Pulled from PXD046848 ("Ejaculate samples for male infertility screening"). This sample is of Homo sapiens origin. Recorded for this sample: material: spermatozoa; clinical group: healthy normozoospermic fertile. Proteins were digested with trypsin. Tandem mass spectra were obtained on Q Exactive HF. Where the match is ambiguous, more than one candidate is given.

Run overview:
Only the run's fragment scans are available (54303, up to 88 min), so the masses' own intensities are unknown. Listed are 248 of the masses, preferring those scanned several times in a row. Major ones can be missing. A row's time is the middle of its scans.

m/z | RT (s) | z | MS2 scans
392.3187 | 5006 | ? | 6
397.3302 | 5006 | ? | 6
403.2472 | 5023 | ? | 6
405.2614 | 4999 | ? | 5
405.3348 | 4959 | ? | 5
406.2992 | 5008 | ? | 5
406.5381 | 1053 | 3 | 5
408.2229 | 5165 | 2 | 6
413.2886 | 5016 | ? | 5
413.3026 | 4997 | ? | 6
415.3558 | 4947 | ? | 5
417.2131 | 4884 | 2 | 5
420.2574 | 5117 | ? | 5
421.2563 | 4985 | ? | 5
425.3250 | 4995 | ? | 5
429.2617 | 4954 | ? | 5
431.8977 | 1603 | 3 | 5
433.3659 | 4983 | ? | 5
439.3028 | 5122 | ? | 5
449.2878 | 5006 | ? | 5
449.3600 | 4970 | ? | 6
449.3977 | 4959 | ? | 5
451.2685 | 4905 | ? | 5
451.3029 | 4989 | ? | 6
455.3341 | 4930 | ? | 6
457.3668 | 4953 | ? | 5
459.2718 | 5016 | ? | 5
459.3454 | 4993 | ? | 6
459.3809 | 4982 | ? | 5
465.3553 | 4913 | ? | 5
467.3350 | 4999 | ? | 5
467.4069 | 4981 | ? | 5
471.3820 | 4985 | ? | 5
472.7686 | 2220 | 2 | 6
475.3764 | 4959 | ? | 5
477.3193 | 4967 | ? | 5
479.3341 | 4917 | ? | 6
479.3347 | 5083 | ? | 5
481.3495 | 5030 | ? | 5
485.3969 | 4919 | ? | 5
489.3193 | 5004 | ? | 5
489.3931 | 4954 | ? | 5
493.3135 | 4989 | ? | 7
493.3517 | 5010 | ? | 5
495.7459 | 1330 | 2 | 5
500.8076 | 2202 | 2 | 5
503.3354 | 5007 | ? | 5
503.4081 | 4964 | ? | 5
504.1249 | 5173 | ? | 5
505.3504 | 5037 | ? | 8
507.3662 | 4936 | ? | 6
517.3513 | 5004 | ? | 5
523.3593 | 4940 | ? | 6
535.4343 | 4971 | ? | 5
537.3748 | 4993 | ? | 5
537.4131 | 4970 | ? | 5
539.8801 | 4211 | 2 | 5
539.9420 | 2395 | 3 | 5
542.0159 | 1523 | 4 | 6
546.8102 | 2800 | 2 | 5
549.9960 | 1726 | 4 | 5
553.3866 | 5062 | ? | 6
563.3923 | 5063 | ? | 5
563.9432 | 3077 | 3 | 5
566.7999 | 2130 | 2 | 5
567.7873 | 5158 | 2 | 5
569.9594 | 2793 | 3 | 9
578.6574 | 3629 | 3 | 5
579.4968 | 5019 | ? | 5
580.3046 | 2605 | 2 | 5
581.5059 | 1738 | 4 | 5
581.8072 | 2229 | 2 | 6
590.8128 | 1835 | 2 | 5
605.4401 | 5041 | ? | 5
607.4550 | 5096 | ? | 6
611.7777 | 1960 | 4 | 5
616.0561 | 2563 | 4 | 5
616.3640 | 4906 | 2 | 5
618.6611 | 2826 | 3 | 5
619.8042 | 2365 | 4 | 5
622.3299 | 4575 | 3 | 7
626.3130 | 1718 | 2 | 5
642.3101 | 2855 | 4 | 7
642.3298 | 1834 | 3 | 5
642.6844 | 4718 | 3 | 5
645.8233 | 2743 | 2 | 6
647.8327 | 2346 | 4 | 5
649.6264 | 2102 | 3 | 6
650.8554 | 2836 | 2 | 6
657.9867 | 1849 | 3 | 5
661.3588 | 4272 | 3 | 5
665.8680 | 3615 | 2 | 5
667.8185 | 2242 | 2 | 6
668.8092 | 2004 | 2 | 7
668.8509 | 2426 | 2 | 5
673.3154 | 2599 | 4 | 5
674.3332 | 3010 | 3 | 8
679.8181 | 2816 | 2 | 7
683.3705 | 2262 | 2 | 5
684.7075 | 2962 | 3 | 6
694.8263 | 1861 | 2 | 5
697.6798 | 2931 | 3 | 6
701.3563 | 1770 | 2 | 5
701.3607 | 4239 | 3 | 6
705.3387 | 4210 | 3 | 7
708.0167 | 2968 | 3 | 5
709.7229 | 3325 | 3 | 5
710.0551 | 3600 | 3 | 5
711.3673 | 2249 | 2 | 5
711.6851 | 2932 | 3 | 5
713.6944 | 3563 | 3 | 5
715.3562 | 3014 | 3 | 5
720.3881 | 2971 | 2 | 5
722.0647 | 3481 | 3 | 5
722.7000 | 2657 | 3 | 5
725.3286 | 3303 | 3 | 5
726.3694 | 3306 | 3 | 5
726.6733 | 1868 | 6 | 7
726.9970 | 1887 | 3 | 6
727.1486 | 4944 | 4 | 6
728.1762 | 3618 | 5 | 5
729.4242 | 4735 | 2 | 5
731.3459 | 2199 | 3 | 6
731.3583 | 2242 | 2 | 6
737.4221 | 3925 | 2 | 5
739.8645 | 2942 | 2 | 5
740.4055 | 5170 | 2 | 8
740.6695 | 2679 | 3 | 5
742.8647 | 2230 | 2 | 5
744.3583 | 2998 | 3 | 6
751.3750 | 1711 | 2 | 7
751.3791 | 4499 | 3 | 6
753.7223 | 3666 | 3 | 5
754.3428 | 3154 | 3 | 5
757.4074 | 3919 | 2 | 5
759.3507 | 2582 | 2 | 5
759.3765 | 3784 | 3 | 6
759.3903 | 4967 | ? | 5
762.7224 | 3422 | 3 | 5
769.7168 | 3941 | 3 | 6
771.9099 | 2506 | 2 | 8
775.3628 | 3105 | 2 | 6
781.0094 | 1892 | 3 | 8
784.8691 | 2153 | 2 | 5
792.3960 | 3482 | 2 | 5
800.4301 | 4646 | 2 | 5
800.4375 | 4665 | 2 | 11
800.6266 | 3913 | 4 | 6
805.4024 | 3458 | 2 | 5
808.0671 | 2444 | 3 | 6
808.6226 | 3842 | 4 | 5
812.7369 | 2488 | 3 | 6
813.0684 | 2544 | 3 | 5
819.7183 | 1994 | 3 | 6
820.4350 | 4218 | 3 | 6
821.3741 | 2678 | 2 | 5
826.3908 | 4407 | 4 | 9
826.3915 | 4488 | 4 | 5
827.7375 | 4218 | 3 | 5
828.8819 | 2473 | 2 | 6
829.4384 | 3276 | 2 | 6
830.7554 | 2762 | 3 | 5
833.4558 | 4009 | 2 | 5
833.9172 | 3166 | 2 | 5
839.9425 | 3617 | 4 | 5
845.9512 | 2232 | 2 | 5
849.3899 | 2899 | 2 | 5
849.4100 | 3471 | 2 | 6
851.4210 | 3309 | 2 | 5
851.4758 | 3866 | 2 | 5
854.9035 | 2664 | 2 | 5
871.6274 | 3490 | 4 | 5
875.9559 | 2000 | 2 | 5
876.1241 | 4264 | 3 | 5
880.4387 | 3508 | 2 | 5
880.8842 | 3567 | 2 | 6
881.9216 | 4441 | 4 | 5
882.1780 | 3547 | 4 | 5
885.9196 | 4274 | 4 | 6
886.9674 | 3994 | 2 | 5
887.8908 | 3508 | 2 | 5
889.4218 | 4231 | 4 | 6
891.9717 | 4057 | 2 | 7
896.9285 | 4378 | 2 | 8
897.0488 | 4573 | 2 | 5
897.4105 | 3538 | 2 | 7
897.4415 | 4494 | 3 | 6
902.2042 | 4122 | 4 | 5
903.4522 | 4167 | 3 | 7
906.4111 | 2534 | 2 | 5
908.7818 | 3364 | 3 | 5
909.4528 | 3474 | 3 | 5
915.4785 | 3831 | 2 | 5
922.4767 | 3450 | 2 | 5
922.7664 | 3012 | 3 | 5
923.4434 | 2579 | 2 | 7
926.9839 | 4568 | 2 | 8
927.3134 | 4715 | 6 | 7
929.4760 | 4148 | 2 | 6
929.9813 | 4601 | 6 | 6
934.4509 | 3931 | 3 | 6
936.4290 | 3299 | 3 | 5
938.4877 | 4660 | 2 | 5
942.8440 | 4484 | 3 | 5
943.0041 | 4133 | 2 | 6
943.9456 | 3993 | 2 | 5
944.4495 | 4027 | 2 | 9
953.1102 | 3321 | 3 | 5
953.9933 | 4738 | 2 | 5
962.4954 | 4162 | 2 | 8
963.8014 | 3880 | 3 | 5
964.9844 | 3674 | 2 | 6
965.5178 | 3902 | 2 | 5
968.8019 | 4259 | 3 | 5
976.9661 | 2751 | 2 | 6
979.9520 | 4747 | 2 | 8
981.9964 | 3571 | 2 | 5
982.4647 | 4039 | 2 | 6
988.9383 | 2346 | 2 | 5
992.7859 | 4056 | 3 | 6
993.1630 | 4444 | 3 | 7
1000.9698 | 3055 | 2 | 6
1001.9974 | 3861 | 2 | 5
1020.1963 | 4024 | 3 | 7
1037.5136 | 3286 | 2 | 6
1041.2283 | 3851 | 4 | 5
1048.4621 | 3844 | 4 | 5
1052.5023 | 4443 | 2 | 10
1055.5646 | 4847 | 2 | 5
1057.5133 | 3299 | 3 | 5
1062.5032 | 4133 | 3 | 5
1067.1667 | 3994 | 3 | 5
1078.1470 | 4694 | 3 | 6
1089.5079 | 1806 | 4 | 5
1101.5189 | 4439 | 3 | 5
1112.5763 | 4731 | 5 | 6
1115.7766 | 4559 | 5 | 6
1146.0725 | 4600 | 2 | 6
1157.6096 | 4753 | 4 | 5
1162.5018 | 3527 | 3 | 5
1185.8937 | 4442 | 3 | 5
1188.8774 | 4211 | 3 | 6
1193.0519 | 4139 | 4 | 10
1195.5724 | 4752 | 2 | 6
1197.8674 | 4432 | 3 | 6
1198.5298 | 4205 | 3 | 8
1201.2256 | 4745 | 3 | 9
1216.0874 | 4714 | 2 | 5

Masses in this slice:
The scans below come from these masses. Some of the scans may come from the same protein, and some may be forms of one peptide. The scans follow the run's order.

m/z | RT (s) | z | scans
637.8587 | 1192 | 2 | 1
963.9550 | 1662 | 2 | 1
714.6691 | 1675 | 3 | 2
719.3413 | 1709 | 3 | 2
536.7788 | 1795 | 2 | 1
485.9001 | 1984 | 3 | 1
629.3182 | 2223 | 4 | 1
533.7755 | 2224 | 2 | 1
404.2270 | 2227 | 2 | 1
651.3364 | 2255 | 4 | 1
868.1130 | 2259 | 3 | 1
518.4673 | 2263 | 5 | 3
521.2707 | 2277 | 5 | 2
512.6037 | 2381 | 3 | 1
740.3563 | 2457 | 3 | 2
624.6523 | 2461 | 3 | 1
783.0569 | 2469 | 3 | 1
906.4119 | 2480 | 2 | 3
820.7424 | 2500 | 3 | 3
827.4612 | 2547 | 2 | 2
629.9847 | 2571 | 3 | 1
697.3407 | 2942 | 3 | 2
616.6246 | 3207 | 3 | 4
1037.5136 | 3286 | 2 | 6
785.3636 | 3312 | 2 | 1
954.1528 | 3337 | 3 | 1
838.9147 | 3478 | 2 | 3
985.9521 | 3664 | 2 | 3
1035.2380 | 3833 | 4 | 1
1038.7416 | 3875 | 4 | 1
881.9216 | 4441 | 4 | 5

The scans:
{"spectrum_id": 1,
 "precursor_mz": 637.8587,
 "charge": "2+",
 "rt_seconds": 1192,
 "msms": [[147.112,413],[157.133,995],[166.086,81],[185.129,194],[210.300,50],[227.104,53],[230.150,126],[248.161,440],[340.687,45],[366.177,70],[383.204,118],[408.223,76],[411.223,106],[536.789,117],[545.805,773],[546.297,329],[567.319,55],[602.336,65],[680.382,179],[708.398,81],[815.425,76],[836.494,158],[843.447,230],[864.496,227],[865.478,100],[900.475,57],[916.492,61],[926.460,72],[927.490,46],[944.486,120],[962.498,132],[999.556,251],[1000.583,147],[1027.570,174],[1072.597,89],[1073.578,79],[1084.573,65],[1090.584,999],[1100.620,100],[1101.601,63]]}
Proposed peptide: ALPERPSLYTK (high, 99%)
Fragment annotation: 147.11 (y1), 157.13 (a2), 185.13 (b2), 227.10 (internal PE), 230.15 (y2-H2O), 248.16 (y2), 383.20 (internal PER), 411.22 (b4), 536.79 (y9-H2O 2+), 545.81 (y9 2+), 567.32 (b5), 602.34 (y10 2+), 708.40 (y6), 864.50 (b8), 1027.57 (b9), 1072.60 (y9-H2O), 1073.58 (y9-NH3), 1090.58 (y9)

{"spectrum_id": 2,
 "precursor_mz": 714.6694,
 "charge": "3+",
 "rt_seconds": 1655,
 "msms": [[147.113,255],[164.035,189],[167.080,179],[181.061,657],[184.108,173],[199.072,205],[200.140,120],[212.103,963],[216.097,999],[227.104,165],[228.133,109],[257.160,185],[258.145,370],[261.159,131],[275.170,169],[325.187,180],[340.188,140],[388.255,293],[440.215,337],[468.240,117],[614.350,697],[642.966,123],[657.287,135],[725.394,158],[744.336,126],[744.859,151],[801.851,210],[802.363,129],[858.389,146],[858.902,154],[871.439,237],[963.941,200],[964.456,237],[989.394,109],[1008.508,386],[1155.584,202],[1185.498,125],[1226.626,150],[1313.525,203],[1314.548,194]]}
Proposed peptide: SQPNLDTC(cam)AFHEQPELQK (high, 99%)
Fragment annotation: 147.11 (y1), 184.11 (internal PN-CO), 199.07 (b2-NH3), 200.14 (internal NL-CO), 212.10 (internal PN), 216.10 (b2), 227.10 (internal PE), 228.13 (internal NL), 257.16 (y2-H2O), 258.15 (y2-NH3), 275.17 (y2), 325.19 (internal PNL), 340.19 (internal PEL), 388.26 (y3), 440.22 (internal PNLD), 614.35 (y5), 642.97 (y16 3+), 871.44 (y7), 963.94 (y16 2+), 1008.51 (y8), 1155.58 (y9), 1226.63 (y10)

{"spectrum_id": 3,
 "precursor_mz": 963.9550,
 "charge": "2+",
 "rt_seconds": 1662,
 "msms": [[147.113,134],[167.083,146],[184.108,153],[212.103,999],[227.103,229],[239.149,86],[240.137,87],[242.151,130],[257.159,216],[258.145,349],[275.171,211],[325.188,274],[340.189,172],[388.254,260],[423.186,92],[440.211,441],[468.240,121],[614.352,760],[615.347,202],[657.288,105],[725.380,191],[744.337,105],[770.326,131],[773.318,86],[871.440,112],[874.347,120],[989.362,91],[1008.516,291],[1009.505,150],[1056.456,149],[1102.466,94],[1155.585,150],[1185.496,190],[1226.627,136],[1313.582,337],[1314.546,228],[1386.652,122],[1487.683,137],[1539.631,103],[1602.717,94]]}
Compared with scan 2, the neutral mass is about 215.09 Da lighter. The peaks in common include scan 2's y1, y2, y3, y5, y7, y8, y9 and y10.
Proposed peptide: PNLDTC(cam)AFHEQPELQK (high, 99%)
Fragment annotation: 147.11 (y1), 184.11 (a2), 212.10 (b2), 227.10 (internal PE), 242.15 (internal LQ), 257.16 (y2-H2O), 258.15 (y2-NH3), 275.17 (y2), 325.19 (b3), 340.19 (internal PEL), 388.25 (y3), 423.19 (b4-NH3), 440.21 (b4), 614.35 (y5), 657.29 (b11 2+), 725.38 (y6-NH3), 744.34 (y12 2+), 770.33 (b13 2+), 871.44 (y7), 1008.52 (y8), 1056.46 (b9), 1155.59 (y9), 1185.50 (b10), 1226.63 (y10), 1313.58 (b11), 1386.65 (y11), 1487.68 (y12), 1539.63 (b13), 1602.72 (y13)

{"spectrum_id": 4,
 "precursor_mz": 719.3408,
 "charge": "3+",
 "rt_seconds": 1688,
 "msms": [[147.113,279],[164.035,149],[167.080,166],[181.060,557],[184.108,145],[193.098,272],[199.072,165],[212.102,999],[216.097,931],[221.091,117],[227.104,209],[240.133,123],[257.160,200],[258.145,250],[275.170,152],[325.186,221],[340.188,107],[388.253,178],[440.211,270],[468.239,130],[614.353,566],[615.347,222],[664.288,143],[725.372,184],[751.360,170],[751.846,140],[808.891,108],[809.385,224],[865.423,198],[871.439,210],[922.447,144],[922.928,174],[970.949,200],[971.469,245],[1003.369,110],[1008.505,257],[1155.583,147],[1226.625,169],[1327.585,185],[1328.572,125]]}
Against scan 2, the neutral mass is about 14.01 Da heavier. Shared peaks include scan 2's y1, y2, y3, y5, y7, y8, y9 and y10. Shifted by that mass, divided by the ion's charge: that scan's y16 2+ to 970.95.
Proposed peptide: SQPNLDTC(pam)AFHEQPELQK (medium, 70%)
Fragment annotation: 147.11 (y1), 184.11 (internal PN-CO), 199.07 (b2-NH3), 212.10 (internal PN), 216.10 (b2), 227.10 (internal PE), 257.16 (y2-H2O), 258.15 (y2-NH3), 275.17 (y2), 325.19 (internal PNL), 340.19 (internal PEL), 388.25 (y3), 440.21 (internal PNLD), 614.35 (y5), 725.37 (y6-NH3), 751.36 (y12 2+), 865.42 (y14 2+), 871.44 (y7), 922.45 (y15 2+), 970.95 (y16 2+), 1008.51 (y8), 1155.58 (y9), 1226.63 (y10)

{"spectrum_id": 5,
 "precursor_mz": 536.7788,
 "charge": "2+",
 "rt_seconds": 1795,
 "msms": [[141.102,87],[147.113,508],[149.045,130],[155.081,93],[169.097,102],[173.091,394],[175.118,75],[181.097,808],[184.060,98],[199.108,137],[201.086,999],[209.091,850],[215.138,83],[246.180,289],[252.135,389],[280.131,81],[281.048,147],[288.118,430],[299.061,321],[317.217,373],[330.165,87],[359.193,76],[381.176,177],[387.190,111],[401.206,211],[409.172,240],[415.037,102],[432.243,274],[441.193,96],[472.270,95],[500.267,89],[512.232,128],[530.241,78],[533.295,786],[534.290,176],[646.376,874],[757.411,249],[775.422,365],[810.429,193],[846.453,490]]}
Proposed peptide: EPAELTDAVK (high, 99%)
Fragment annotation: 141.10 (internal PA-CO), 147.11 (y1), 169.10 (internal PA), 173.09 (internal AE-CO), 199.11 (a2), 201.09 (internal AE), 209.09 (b2-H2O), 215.14 (internal LT), 246.18 (y2), 280.13 (b3-H2O), 288.12 (internal TDA), 317.22 (y3), 330.17 (internal LTD), 409.17 (b4-H2O), 432.24 (y4), 533.30 (y5), 646.38 (y6), 757.41 (y7-H2O), 775.42 (y7), 846.45 (y8)

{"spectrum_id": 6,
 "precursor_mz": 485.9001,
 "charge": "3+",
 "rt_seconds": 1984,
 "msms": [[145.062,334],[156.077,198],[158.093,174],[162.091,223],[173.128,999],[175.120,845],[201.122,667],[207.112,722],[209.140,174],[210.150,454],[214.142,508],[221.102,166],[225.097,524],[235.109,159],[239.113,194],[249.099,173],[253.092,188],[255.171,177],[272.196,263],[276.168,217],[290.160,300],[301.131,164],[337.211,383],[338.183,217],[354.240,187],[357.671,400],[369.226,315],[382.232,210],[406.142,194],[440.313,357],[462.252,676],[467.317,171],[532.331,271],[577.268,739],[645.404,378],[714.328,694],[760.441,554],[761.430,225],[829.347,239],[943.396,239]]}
Proposed peptide: PGDDSSHDLMLLR (medium, 80%)
Fragment annotation: 158.09 (y1-NH3), 175.12 (y1), 406.14 (b8 2+), 532.33 (y4), 645.40 (y5), 760.44 (y6)

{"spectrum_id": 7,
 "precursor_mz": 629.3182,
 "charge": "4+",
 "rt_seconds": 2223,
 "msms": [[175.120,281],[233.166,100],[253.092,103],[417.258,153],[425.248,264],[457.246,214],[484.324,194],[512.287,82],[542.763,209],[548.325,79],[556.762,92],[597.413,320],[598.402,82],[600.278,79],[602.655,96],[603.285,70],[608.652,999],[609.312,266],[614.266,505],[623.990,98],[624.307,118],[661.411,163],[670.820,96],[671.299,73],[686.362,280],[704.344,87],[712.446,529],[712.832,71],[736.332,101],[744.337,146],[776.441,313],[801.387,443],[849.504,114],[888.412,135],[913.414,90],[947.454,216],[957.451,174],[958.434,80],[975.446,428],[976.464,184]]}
Proposed peptide: FLRPGDDSSHDLM(ox)LLRLSEPAE (fairly high, 90%)
Fragment annotation: 233.17 (a2), 417.26 (b3), 556.76 (b10 2+), 614.27 (b11 2+), 623.99 (b16 3+), 670.82 (b12 2+), 686.36 (b6), 744.34 (b13 2+), 801.39 (b7), 888.41 (b8), 947.45 (a9), 957.45 (b9-H2O), 958.43 (b9-NH3), 975.45 (b9)

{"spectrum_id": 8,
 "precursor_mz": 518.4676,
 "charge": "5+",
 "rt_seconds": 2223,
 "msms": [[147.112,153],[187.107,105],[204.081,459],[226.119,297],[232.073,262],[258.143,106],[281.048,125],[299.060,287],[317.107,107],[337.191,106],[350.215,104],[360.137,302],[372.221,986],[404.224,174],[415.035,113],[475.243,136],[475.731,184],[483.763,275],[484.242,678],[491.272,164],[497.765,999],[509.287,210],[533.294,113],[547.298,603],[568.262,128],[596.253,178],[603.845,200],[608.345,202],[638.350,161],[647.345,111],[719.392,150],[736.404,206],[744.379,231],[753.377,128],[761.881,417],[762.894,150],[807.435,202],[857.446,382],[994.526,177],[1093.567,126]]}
Proposed peptide: KLQC(cam)VDLHVISNDVC(cam)AQVHPQK (high, 99%)
Fragment annotation: 147.11 (y1), 226.12 (internal PQ), 232.07 (internal C(cam)A), 258.14 (y2-NH3), 317.11 (internal SND), 350.22 (internal LHV), 372.22 (y3), 404.22 (y7 2+), 475.73 (y8-NH3 2+), 484.24 (y8 2+), 491.27 (y4-H2O), 497.77 (b8 2+), 509.29 (y4), 547.30 (b9 2+), 603.85 (b10 2+), 608.35 (y5), 638.35 (b11-H2O 2+), 647.35 (b11 2+), 719.39 (y6-NH3), 736.40 (y6), 744.38 (b6), 753.38 (b13-NH3 2+), 761.88 (b13 2+), 807.44 (y7), 857.45 (b7), 994.53 (b8), 1093.57 (b9)

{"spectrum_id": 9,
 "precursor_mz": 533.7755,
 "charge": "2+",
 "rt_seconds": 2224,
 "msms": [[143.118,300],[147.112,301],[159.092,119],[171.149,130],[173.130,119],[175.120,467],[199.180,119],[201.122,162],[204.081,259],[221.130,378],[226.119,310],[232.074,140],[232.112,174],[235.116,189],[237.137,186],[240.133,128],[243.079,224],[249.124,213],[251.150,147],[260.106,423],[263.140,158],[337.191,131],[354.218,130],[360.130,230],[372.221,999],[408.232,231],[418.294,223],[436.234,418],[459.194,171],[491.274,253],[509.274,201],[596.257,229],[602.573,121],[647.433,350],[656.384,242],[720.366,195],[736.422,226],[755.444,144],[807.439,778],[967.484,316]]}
Compared with scan 8, this peptide measures about 1521.77 Da lighter. The peaks in common include that scan's y1, y3, y6 and y7.
Proposed peptide: VC(cam)AQVHPQK (high, 99%)
Fragment annotation: 147.11 (y1), 232.11 (a2), 260.11 (b2), 360.13 (internal C(cam)AQ), 372.22 (y3), 459.19 (b4), 509.27 (y4), 736.42 (y6), 807.44 (y7), 967.48 (y8)

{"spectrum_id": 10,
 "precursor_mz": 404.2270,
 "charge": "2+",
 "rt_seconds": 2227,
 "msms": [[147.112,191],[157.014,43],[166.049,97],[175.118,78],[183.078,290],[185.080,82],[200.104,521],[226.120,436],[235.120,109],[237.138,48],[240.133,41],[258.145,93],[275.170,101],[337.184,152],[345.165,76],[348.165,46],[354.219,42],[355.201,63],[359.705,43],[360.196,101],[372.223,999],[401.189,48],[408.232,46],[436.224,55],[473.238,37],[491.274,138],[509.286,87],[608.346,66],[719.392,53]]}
Against scan 9, the neutral mass is about 259.10 Da lighter. Recurring here: scan 9's y1, y3 and y4.
Proposed peptide: AQVHPQK (high, 99%)
Fragment annotation: 147.11 (y1), 183.08 (b2-NH3), 200.10 (b2), 226.12 (internal PQ), 235.12 (internal HP), 258.15 (y2-NH3), 275.17 (y2), 355.20 (y3-NH3), 360.20 (y6-NH3 2+), 372.22 (y3), 408.23 (a4), 436.22 (b4), 491.27 (y4-H2O), 509.29 (y4), 608.35 (y5), 719.39 (y6-NH3)

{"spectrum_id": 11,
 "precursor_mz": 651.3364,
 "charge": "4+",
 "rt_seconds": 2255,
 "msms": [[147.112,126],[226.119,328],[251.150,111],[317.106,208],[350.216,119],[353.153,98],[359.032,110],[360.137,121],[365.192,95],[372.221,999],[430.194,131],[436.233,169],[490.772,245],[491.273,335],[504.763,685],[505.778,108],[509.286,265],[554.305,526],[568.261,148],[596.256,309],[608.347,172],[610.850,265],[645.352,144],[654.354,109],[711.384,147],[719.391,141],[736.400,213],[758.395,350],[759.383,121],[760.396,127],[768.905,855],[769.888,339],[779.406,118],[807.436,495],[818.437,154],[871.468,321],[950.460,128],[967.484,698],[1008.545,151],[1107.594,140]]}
Relative to scan 8, this peptide measures about 14.01 Da heavier. Shared peaks include scan 8's y1, y3, y4, y5, y6 and y7. Moved by the same mass, divided by the ion's charge: scan 8's b6 to 758.40, b7 to 871.47, b8 to 1008.55, b8 2+ to 504.76, b9 to 1107.59.
Proposed peptide: KLQC(pam)VDLHVISNDVC(cam)AQVHPQK (medium, 70%)
Fragment annotation: 147.11 (y1), 226.12 (internal PQ), 251.15 (internal LH), 317.11 (internal SND), 350.22 (internal LHV), 365.19 (internal QVH), 372.22 (y3), 430.19 (internal ISND), 436.23 (b7 2+), 491.27 (y4-H2O), 504.76 (b8 2+), 509.29 (y4), 554.31 (b9 2+), 608.35 (y5), 610.85 (b10 2+), 645.35 (b11-H2O 2+), 654.35 (b11 2+), 711.38 (b12 2+), 719.39 (y6-NH3), 736.40 (y6), 758.40 (b6), 760.40 (b13-NH3 2+), 768.91 (b13 2+), 807.44 (y7), 818.44 (b14 2+), 871.47 (b7), 950.46 (y8-NH3), 967.48 (y8), 1008.55 (b8), 1107.59 (b9)

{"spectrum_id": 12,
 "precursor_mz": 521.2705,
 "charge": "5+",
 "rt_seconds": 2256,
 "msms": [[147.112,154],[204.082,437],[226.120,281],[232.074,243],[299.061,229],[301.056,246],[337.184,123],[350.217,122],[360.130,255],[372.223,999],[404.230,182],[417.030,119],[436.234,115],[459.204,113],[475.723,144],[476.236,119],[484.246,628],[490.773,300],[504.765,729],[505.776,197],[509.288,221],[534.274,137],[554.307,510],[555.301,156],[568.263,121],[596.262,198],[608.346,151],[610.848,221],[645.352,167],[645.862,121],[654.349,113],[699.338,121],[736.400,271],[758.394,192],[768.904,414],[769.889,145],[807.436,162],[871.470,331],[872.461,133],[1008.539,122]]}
Relative to scan 8, the neutral mass is about 14.01 Da heavier. Shared peaks include scan 8's y1, y3, y4, y5, y6, y7, y7 2+ and y8 2+. Shifted by that mass, divided by the ion's charge: that scan's b6 to 758.39, b7 to 871.47, b8 to 1008.54, b8 2+ to 504.77, b9 2+ to 554.31.
Proposed peptide: KLQC(pam)VDLHVISNDVC(cam)AQVHPQK (medium, 70%)
Fragment annotation: 147.11 (y1), 204.08 (internal C(cam)A-CO), 226.12 (internal PQ), 232.07 (internal C(cam)A), 350.22 (internal LHV), 372.22 (y3), 404.23 (y7 2+), 436.23 (b7 2+), 459.20 (internal VC(cam)AQ), 475.72 (y8-NH3 2+), 484.25 (y8 2+), 504.77 (b8 2+), 509.29 (y4), 554.31 (b9 2+), 608.35 (y5), 610.85 (b10 2+), 645.35 (b11-H2O 2+), 654.35 (b11 2+), 736.40 (y6), 758.39 (b6), 768.90 (b13 2+), 807.44 (y7), 871.47 (b7), 1008.54 (b8)

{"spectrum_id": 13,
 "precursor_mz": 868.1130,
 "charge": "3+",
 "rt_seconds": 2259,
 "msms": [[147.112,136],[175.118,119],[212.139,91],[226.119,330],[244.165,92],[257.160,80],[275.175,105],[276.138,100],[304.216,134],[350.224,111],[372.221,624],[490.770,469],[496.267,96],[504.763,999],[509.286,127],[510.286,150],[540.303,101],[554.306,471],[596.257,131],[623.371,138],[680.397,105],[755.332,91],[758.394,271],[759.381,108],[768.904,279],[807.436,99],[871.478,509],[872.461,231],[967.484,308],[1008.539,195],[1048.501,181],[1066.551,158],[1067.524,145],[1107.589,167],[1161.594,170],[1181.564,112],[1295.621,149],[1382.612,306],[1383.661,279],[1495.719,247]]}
Against scan 8, the neutral mass is about 14.02 Da heavier. The peaks in common include scan 8's y1, y3, y4 and y7. Moved by the same mass, divided by the ion's charge: scan 8's b6 to 758.39, b7 to 871.48, b8 to 1008.54, b8 2+ to 504.76, b9 to 1107.59.
Proposed peptide: KLQC(cam)VD(me)LHVISNDVC(cam)AQVHPQK (medium, 75%); else K(me)LQC(cam)VDLHVISNDVC(cam)AQVHPQK (very low, 15%)
Fragment annotation (best match): 147.11 (y1), 226.12 (internal PQ), 257.16 (y2-H2O), 275.18 (y2), 372.22 (y3), 504.76 (b8 2+), 509.29 (y4), 554.31 (b9 2+), 758.39 (b6), 768.90 (b13 2+), 807.44 (y7), 871.48 (b7), 967.48 (y8), 1008.54 (b8), 1066.55 (y9), 1107.59 (b9), 1181.56 (y10), 1295.62 (y11), 1495.72 (y13)

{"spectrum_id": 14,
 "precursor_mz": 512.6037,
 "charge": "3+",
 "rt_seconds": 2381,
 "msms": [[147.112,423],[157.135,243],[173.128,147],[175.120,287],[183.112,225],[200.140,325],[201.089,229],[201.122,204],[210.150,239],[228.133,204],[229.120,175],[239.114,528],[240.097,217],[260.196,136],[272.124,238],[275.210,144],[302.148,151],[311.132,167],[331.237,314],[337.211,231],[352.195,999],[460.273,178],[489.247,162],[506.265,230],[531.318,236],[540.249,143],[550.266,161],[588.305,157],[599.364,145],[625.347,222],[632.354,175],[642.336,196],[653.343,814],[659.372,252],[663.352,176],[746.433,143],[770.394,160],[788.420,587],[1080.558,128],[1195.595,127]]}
Proposed peptide: EAVLYVDSQEAALK (fairly high, 90%)
Fragment annotation: 147.11 (y1), 201.09 (b2), 260.20 (y2), 331.24 (y3), 531.32 (y5), 642.34 (y6-NH3), 659.37 (y6)

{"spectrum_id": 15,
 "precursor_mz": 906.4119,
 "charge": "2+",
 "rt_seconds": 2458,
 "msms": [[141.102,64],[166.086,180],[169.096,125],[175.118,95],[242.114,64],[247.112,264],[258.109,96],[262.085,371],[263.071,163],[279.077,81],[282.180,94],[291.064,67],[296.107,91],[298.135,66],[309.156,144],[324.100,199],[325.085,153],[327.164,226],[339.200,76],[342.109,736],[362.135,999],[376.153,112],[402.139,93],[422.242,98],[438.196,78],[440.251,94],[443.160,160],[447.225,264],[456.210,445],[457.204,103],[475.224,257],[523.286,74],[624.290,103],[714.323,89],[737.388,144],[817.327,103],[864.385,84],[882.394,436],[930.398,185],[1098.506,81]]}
Proposed peptide: VM(ox)DLPTQEPALGTTC(cam)Y (fairly high, 90%)
Fragment annotation: 141.10 (internal PA-CO), 169.10 (internal PA), 247.11 (b2), 258.11 (internal QE), 262.09 (internal TC(cam)), 263.07 (internal M(ox)D), 282.18 (internal PAL), 309.16 (internal PTQ-H2O), 324.10 (y2-H2O), 327.16 (internal PTQ), 339.20 (internal PALG), 342.11 (y2), 362.14 (b3), 376.15 (internal M(ox)DL), 440.25 (internal LPTQ), 443.16 (y3), 447.23 (a4), 456.21 (internal PTQE), 457.20 (b4-H2O), 475.22 (b4), 714.32 (y6), 864.39 (y8-H2O), 882.39 (y8), 1098.51 (b10)

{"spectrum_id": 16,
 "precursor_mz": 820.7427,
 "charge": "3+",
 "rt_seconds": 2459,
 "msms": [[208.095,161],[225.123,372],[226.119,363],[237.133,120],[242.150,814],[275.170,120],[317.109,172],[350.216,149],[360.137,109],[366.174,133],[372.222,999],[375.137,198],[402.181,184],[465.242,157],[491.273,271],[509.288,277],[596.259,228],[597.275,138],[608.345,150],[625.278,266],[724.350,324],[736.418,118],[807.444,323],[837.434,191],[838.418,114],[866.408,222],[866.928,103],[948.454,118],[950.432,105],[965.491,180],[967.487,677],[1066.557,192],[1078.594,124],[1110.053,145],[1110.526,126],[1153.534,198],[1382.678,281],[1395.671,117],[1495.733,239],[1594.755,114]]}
Against scan 8, the neutral mass is about 128.10 Da lighter. Recurring here: that scan's y3, y4, y5, y6 and y7. Moved by the same mass: that scan's b9 to 965.49 (b8 here).
Proposed peptide: LQC(cam)VDLHVISNDVC(cam)AQVHPQK (high, 99%)
Fragment annotation: 225.12 (b2-NH3), 226.12 (internal PQ), 237.13 (internal HV), 242.15 (b2), 275.17 (y2), 317.11 (internal SND), 372.22 (y3), 402.18 (b3), 491.27 (y4-H2O), 509.29 (y4), 608.35 (y5), 736.42 (y6), 807.44 (y7), 866.41 (b7), 948.45 (b8-NH3), 965.49 (b8), 967.49 (y8), 1066.56 (y9), 1110.05 (y19 2+), 1495.73 (y13)

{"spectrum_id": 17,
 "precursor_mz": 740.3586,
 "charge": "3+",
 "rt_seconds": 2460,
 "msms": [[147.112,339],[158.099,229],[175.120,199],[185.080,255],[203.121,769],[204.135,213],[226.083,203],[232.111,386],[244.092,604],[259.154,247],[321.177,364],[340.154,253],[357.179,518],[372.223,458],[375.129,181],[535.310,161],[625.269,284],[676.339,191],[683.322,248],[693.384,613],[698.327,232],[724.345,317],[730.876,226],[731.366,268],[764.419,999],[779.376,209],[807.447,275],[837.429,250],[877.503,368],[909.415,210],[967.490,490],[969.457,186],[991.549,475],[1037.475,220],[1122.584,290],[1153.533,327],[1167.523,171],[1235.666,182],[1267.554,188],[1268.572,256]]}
Against scan 16, the neutral mass is about 241.15 Da lighter. The peaks in common include that scan's y3, y7 and y8. Shifted by that mass: scan 16's b7 to 625.27 (b5 here), b8 to 724.35 (b6 here).
Proposed peptide: C(cam)VDLHVISNDVC(cam)AQVHPQK (high, 99%)
Fragment annotation: 147.11 (y1), 232.11 (a2), 372.22 (y3), 375.13 (b3), 625.27 (b5), 683.32 (y12-NH3 2+), 724.35 (b6), 807.45 (y7), 837.43 (b7), 967.49 (y8), 1153.53 (b10)

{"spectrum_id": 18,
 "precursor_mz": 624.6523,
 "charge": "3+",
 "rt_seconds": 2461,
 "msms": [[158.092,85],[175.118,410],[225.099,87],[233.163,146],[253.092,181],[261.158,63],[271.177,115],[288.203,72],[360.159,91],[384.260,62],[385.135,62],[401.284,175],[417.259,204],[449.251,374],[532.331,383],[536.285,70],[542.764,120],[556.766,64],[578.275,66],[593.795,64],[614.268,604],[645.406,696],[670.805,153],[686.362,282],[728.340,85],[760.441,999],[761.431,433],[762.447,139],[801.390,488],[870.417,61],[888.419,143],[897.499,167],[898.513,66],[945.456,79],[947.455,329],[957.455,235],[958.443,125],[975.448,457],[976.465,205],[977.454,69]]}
Compared with scan 7, the neutral mass is about 642.31 Da lighter. Recurring here: that scan's b3, b6, b7, b8, b9, b10 2+, b11 2+ and b12 2+.
Proposed peptide: FLRPGDDSSHDLMLLR (high, 99%)
Fragment annotation: 158.09 (y1-NH3), 175.12 (y1), 225.10 (internal SH), 233.16 (a2), 253.09 (internal HD), 261.16 (b2), 271.18 (y2-NH3), 288.20 (y2), 360.16 (internal DLM), 384.26 (y3-NH3), 385.14 (internal PGDD), 401.28 (y3), 417.26 (b3), 449.25 (y7 2+), 532.33 (y4), 536.29 (y9 2+), 556.77 (b10 2+), 593.80 (y10 2+), 614.27 (b11 2+), 645.41 (y5), 670.81 (b12 2+), 686.36 (b6), 728.34 (y13 2+), 760.44 (y6), 801.39 (b7), 870.42 (b8-H2O), 888.42 (b8), 897.50 (y7), 947.46 (a9), 957.46 (b9-H2O), 958.44 (b9-NH3), 975.45 (b9)

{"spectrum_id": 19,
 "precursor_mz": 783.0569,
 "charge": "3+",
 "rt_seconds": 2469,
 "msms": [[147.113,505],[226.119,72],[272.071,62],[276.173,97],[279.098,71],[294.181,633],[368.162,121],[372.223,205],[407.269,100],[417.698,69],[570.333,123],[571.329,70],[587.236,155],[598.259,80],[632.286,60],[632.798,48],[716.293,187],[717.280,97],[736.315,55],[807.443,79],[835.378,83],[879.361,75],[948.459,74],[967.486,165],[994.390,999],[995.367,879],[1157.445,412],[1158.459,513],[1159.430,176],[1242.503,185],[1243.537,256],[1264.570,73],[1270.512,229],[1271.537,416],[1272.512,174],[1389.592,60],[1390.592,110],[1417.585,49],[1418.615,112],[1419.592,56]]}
Against scan 16, this peptide measures about 113.06 Da lighter. Shared peaks include scan 16's y3, y7 and y8.
Proposed peptide: QC(cam)VDLHVISNDVC(cam)AQVHPQK (low, 60%)
Fragment annotation: 147.11 (y1), 272.07 (b2-NH3), 368.16 (b6-H2O 2+), 372.22 (y3), 417.70 (b7-H2O 2+), 598.26 (b5-H2O), 632.29 (b11-H2O 2+), 736.32 (b6-NH3), 807.44 (y7), 835.38 (b7-NH3), 948.46 (b8-NH3), 967.49 (y8), 1264.57 (b11-NH3)

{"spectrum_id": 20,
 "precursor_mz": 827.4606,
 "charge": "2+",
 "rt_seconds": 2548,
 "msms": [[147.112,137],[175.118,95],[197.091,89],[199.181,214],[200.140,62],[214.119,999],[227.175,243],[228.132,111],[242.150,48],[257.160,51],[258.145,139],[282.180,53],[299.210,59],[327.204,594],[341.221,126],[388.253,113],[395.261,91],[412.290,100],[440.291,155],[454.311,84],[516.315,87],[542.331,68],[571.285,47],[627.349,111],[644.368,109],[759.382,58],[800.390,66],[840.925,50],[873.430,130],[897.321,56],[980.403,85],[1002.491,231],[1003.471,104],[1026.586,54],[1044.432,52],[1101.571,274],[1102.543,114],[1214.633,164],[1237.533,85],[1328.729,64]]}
Proposed peptide: VNILLVENDQQLQK (high, 99%)
Fragment annotation: 147.11 (y1), 197.09 (b2-NH3), 199.18 (internal IL-CO), 214.12 (b2), 227.18 (internal IL), 242.15 (internal QL), 257.16 (y2-H2O), 258.15 (y2-NH3), 299.21 (a3), 327.20 (b3), 341.22 (internal NIL), 388.25 (y3), 412.29 (a4), 440.29 (b4), 516.32 (y4), 627.35 (y5-NH3), 644.37 (y5), 873.43 (y7), 1002.49 (y8), 1101.57 (y9), 1214.63 (y10)

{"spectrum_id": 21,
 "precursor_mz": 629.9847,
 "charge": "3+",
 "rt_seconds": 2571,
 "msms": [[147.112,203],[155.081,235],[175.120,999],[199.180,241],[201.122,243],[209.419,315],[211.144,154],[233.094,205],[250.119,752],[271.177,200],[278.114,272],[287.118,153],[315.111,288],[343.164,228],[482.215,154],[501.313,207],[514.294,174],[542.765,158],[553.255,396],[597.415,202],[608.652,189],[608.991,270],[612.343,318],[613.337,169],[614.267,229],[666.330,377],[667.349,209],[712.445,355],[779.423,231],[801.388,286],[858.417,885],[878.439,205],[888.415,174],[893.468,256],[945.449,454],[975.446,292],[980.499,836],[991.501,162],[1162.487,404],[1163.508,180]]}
Compared with scan 18, the neutral mass is about 16.00 Da heavier. Shared peaks include that scan's b7, b8, b9, b11 2+ and y1.
Proposed peptide: FLRPGDDSSHDLM(ox)LLR (fairly high, 90%)
Fragment annotation: 175.12 (y1), 271.18 (y2-NH3), 608.65 (prec-CH4SO 3+), 608.99 (prec-CH4SO 3+ M+1), 614.27 (b11 2+), 801.39 (b7), 888.42 (b8), 975.45 (b9)
Probable co-eluting peptide: NYSNLLAFC(cam)R/2 at m/z 629.31, with 278.11 (b2), 482.22 (y3), 553.26 (y4), 779.42 (y6), 980.50 (y8)

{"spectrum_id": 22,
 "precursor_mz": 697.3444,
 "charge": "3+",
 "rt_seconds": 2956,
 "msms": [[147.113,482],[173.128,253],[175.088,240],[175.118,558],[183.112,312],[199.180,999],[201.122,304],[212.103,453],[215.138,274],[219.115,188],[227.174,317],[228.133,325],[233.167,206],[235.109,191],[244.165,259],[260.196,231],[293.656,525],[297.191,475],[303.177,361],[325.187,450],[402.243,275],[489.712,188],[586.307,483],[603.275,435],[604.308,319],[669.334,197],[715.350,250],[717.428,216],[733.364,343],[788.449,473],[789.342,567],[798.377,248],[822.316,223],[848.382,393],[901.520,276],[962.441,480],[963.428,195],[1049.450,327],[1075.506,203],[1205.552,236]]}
Proposed peptide: IIPGGIYDADLNDEW(ox)VQR (low, 40%)
Fragment annotation: 175.12 (y1), 199.18 (a2), 212.10 (internal PGG), 227.17 (b2), 228.13 (internal GGI), 303.18 (y2), 325.19 (internal IPGG), 402.24 (y3), 586.31 (y4-H2O), 603.28 (internal PGGIYD), 604.31 (y4), 715.35 (y5-H2O), 733.36 (y5), 848.38 (y6), 962.44 (y7), 1075.51 (y8)

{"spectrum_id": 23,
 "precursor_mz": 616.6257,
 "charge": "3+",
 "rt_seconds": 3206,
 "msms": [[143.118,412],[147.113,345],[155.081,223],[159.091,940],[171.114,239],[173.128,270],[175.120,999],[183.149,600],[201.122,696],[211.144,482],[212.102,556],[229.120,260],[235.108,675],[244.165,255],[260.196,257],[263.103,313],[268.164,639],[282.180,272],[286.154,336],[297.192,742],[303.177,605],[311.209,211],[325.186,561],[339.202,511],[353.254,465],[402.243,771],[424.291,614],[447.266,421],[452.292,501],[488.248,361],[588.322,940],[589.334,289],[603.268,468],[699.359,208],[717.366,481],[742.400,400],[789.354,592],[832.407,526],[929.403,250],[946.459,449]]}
Proposed peptide: PGGIYDADLNDEWVQR (high, 99%)
Fragment annotation: 143.12 (internal GI-CO), 155.08 (b2), 159.09 (imm W), 171.11 (internal GI), 175.12 (y1), 201.12 (internal DL-CO), 212.10 (b3), 229.12 (internal DL), 286.15 (y2-NH3), 297.19 (a4), 303.18 (y2), 325.19 (b4), 402.24 (y3), 488.25 (b5), 588.32 (y4), 603.27 (b6), 699.36 (y5-H2O), 717.37 (y5), 789.35 (b8), 832.41 (y6), 929.40 (y7-NH3)

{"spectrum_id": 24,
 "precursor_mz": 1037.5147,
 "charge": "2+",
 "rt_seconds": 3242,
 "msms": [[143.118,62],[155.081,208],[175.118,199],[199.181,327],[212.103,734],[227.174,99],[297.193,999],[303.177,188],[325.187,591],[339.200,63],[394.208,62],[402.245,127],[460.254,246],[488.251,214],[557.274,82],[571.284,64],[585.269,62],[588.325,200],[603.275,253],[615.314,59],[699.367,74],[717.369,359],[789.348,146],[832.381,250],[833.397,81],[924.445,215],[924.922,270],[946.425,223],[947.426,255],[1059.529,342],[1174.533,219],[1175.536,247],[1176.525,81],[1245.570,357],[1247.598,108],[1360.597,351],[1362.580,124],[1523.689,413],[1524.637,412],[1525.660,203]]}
Against scan 23, the neutral mass is about 226.16 Da heavier. Shared peaks include scan 23's y1, y2, y3, y4 and y5.
Proposed peptide: IIPGGIYDADLNDEWVQR (high, 99%)
Fragment annotation: 155.08 (internal PG), 175.12 (y1), 199.18 (a2), 212.10 (internal PGG), 227.17 (b2), 303.18 (y2), 325.19 (internal IPGG), 402.25 (y3), 488.25 (internal PGGIY), 588.33 (y4), 603.28 (internal PGGIYD), 699.37 (y5-H2O), 717.37 (y5), 832.38 (y6), 924.45 (y16 2+), 946.43 (y7), 947.43 (y7 M+1), 1059.53 (y8), 1174.53 (y9), 1175.54 (y9 M+1), 1245.57 (y10), 1360.60 (y11), 1523.69 (y12)

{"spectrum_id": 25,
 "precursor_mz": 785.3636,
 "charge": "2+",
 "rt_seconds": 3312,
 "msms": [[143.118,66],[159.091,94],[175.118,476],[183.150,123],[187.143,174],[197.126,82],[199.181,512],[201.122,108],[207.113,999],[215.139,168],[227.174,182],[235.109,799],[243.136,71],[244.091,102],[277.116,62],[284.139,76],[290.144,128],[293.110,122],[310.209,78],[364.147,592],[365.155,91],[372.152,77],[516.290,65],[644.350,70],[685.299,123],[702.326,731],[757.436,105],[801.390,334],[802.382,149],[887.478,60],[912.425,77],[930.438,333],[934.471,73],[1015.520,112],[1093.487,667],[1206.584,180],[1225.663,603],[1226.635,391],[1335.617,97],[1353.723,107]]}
Proposed peptide: SFEIYEVPWEDR (high, 99%)
Fragment annotation: 159.09 (imm W), 175.12 (y1), 197.13 (internal VP), 207.11 (a2), 215.14 (internal EI-CO), 235.11 (b2), 243.14 (internal EI), 277.12 (internal FE), 284.14 (internal PW), 290.14 (y2), 364.15 (b3), 685.30 (y5-NH3), 702.33 (y5), 801.39 (y6), 912.43 (y7-H2O), 930.44 (y7), 1093.49 (y8), 1206.58 (y9), 1335.62 (y10)

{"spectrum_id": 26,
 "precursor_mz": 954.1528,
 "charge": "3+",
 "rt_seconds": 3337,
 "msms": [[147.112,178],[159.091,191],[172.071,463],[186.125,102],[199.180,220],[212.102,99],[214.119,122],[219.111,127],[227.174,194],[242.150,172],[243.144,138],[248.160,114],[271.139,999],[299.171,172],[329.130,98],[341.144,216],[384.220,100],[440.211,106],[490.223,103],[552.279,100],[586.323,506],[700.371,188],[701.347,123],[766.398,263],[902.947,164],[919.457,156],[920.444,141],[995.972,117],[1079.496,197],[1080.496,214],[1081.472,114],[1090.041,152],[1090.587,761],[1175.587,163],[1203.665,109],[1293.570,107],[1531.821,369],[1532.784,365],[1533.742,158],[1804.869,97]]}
Relative to scan 1, the neutral mass is about 1585.73 Da heavier. Shared peaks include scan 1's y1, y2 and y9.
Proposed peptide: NGVLQGITSWGSEPC(cam)ALPERPSLYTK (fairly high, 90%)
Fragment annotation: 147.11 (y1), 159.09 (imm W), 172.07 (b2), 242.15 (internal LQ), 243.14 (a3), 248.16 (y2), 271.14 (b3), 299.17 (internal LQG), 384.22 (b4), 552.28 (b6-NH3), 766.40 (y13 2+), 902.95 (y16 2+), 995.97 (y17 2+), 1090.04 (y19 2+), 1090.59 (y9), 1203.67 (y10), 1804.87 (y16)

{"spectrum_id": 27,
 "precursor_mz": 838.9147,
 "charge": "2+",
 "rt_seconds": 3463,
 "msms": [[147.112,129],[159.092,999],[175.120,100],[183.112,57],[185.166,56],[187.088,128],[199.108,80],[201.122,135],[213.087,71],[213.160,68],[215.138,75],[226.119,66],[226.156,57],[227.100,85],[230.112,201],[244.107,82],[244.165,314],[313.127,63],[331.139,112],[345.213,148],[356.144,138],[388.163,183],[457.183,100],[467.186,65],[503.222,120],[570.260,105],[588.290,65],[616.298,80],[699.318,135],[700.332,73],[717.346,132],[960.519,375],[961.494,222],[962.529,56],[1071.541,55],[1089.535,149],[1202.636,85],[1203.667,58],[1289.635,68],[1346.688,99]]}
Proposed peptide: SGWGSIEPEEFLTPK (high, 99%)
Fragment annotation: 147.11 (y1), 159.09 (imm W), 183.11 (internal SI-H2O), 199.11 (internal TP), 201.12 (internal SI), 215.14 (internal LT), 226.16 (y2-H2O), 227.10 (internal EP), 244.11 (internal GW), 244.17 (y2), 313.13 (b3-H2O), 331.14 (b3), 345.21 (y3), 356.14 (internal EPE), 388.16 (b4), 457.18 (b5-H2O), 570.26 (b6-H2O), 616.30 (internal PEEFL), 699.32 (b7-H2O), 717.35 (internal PEEFLT), 960.52 (y8), 1071.54 (y9-H2O), 1089.54 (y9), 1202.64 (y10), 1346.69 (y12)

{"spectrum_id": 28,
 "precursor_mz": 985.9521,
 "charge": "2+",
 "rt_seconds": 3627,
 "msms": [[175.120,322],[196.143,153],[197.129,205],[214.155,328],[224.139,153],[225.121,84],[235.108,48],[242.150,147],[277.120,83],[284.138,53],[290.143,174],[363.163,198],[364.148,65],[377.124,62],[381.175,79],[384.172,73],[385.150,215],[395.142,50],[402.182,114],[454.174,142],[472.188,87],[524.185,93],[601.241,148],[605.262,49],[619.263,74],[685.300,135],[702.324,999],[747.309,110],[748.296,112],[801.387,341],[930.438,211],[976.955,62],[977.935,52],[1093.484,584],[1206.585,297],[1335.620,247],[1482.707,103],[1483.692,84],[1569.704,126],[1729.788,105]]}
Relative to scan 25, the neutral mass is about 401.18 Da heavier. Recurring here: that scan's y1, y2, y5, y6, y7, y8, y9 and y10.
Proposed peptide: QLC(cam)SFEIYEVPWEDR (high, 99%)
Fragment annotation: 175.12 (y1), 197.13 (internal VP), 214.16 (a2), 224.14 (b2-H2O), 225.12 (b2-NH3), 235.11 (internal SF), 242.15 (b2), 277.12 (internal FE), 284.14 (internal PW), 290.14 (y2), 364.15 (internal SFE), 384.17 (b3-H2O), 385.15 (b3-NH3), 402.18 (b3), 472.19 (b4-NH3), 605.26 (y4), 619.26 (b5-NH3), 685.30 (y5-NH3), 702.32 (y5), 747.31 (b6-H2O), 748.30 (b6-NH3), 801.39 (y6), 930.44 (y7), 976.96 (prec-H2O 2+), 1093.48 (y8), 1206.59 (y9), 1335.62 (y10), 1482.71 (y11), 1569.70 (y12)

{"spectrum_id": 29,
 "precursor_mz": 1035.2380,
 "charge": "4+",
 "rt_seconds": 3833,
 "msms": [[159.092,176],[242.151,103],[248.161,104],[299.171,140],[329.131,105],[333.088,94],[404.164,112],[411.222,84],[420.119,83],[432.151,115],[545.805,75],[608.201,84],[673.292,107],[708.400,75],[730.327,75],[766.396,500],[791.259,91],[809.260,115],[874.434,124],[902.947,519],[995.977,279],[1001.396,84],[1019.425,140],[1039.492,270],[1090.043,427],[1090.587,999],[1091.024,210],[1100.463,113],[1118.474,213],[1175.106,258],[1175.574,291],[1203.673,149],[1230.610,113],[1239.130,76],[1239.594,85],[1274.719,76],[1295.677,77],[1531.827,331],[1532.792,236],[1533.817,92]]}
Compared with scan 26, this peptide measures about 1277.49 Da heavier. Shared peaks include scan 26's y2, y9, y10, y13 2+, y16 2+, y17 2+ and y19 2+.
Proposed peptide: STC(cam)SGDSGGPLVC(cam)NGVLQGITSWGSEPC(cam)ALPERPSLYTK (fairly high, 90%)
Fragment annotation: 159.09 (imm W), 242.15 (internal LQ), 248.16 (y2), 299.17 (internal LQG), 411.22 (y3), 420.12 (internal C(cam)SGD), 545.81 (y9 2+), 608.20 (b6), 708.40 (y6), 766.40 (y13 2+), 791.26 (b9-H2O), 809.26 (b9), 874.43 (y15 2+), 902.95 (y16 2+), 995.98 (y17 2+), 1001.40 (b11-H2O), 1019.43 (b11), 1039.49 (y18 2+), 1090.04 (y19 2+), 1090.59 (y9), 1100.46 (b12-H2O), 1118.47 (b12), 1203.67 (y10), 1230.61 (y22-NH3 2+), 1239.13 (y22 2+), 1274.72 (y11), 1295.68 (y23 2+)

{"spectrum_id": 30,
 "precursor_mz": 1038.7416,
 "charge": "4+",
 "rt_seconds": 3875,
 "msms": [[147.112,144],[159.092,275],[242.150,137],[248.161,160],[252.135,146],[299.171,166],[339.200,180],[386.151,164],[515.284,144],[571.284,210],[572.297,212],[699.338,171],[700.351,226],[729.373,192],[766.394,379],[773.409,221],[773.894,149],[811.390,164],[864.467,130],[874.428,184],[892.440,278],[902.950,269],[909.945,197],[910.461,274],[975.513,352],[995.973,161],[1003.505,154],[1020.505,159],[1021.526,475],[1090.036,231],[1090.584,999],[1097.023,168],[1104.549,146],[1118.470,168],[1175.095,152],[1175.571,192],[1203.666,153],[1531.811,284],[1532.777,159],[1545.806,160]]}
Proposed peptide: no peptide assigned

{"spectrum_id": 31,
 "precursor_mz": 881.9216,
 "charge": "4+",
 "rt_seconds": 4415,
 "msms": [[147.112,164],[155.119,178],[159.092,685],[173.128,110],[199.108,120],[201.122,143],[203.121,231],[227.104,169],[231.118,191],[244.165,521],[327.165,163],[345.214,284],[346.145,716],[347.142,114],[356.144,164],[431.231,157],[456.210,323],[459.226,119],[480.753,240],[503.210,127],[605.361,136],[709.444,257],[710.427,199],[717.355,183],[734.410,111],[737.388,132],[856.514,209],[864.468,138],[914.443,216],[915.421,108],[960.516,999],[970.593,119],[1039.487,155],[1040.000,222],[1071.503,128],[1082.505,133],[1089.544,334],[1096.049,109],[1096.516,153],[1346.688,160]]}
Relative to scan 27, the neutral mass is about 1847.84 Da heavier. The peaks in common include scan 27's y1, y2, y3, y8, y9 and y12.
Proposed peptide: VMDLPTQEPALGTTC(cam)YASGWGSIEPEEFLTPK (fairly high, 90%)
Fragment annotation: 147.11 (y1), 159.09 (imm W), 173.13 (internal SI-CO), 199.11 (internal PT), 201.12 (internal SI), 203.12 (a2), 227.10 (internal EP), 231.12 (b2), 244.17 (y2), 327.17 (internal PTQ), 345.21 (y3), 346.15 (b3), 356.14 (internal EPE), 431.23 (a4), 456.21 (internal PTQE), 459.23 (b4), 480.75 (y8 2+), 503.21 (internal PEEF), 605.36 (y5), 734.41 (y6), 914.44 (b8), 960.52 (y8), 1082.51 (b10), 1089.54 (y9), 1346.69 (y12)

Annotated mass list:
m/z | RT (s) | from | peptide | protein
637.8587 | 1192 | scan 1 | ALPERPSLYTK | KLK3
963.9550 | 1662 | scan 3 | PNLDTC(cam)AFHEQPELQK | CST4 (or a close relative)
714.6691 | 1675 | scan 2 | SQPNLDTC(cam)AFHEQPELQK | CST4 (or a close relative)
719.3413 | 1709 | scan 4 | SQPNLDTC(pam)AFHEQPELQK (uncertain) | CST4 (or a close relative), if the peptide is right
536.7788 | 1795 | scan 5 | EPAELTDAVK | KLK3
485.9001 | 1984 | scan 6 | PGDDSSHDLMLLR (uncertain) | KLK3, if the peptide is right
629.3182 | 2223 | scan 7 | FLRPGDDSSHDLM(ox)LLRLSEPAE | KLK3
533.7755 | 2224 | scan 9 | VC(cam)AQVHPQK | KLK3
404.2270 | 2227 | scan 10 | AQVHPQK | KLK3
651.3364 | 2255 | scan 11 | KLQC(pam)VDLHVISNDVC(cam)AQVHPQK (uncertain) | KLK3, if the peptide is right
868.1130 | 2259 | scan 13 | KLQC(cam)VD(me)LHVISNDVC(cam)AQVHPQK (site uncertain) | KLK3
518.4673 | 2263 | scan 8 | KLQC(cam)VDLHVISNDVC(cam)AQVHPQK | KLK3
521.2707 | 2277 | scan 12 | KLQC(pam)VDLHVISNDVC(cam)AQVHPQK (uncertain) | KLK3, if the peptide is right
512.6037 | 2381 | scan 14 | EAVLYVDSQEAALK | CRYM
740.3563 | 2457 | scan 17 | C(cam)VDLHVISNDVC(cam)AQVHPQK | KLK3
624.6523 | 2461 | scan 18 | FLRPGDDSSHDLMLLR | KLK3
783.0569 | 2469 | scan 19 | QC(cam)VDLHVISNDVC(cam)AQVHPQK (uncertain) | KLK3, if the peptide is right
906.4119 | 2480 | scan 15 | VM(ox)DLPTQEPALGTTC(cam)Y | KLK3
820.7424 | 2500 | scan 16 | LQC(cam)VDLHVISNDVC(cam)AQVHPQK | KLK3
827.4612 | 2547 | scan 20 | VNILLVENDQQLQK | ACSBG2
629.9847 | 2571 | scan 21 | FLRPGDDSSHDLM(ox)LLR | KLK3
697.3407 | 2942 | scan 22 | IIPGGIYDADLNDEW(ox)VQR (only a guess) | CST4, if the peptide is right
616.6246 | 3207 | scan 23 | PGGIYDADLNDEWVQR | CST4
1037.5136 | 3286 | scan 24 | IIPGGIYDADLNDEWVQR | CST4
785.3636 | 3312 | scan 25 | SFEIYEVPWEDR | CST4
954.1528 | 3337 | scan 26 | NGVLQGITSWGSEPC(cam)ALPERPSLYTK | KLK3
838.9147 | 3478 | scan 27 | SGWGSIEPEEFLTPK | KLK3
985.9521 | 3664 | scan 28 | QLC(cam)SFEIYEVPWEDR | CST4
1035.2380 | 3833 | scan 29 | STC(cam)SGDSGGPLVC(cam)NGVLQGITSWGSEPC(cam)ALPERPSLYTK | KLK3
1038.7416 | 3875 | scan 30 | not assigned | -
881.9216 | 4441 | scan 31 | VMDLPTQEPALGTTC(cam)YASGWGSIEPEEFLTPK | KLK3

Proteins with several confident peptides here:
- Scans 1, 5, 7, 8, 9, 10, 13, 15, 16, 17, 18, 21, 26, 27, 29 and 31: 14 peptides of Prostate-specific antigen (KLK3, P07288). These scans cover residues 110-191 and 207-245 of its 261 residues. Scans 6, 11, 12 and 19 may belong here too.
- Scans 2, 3, 23, 24, 25 and 28: 6 peptides of Cystatin-S (CST4, P01036). These scans cover residues 29-46, 97-114 and 116-130 of its 141 residues. 2 of the peptides could also come from a close relative. Scans 4 and 22 may belong here too.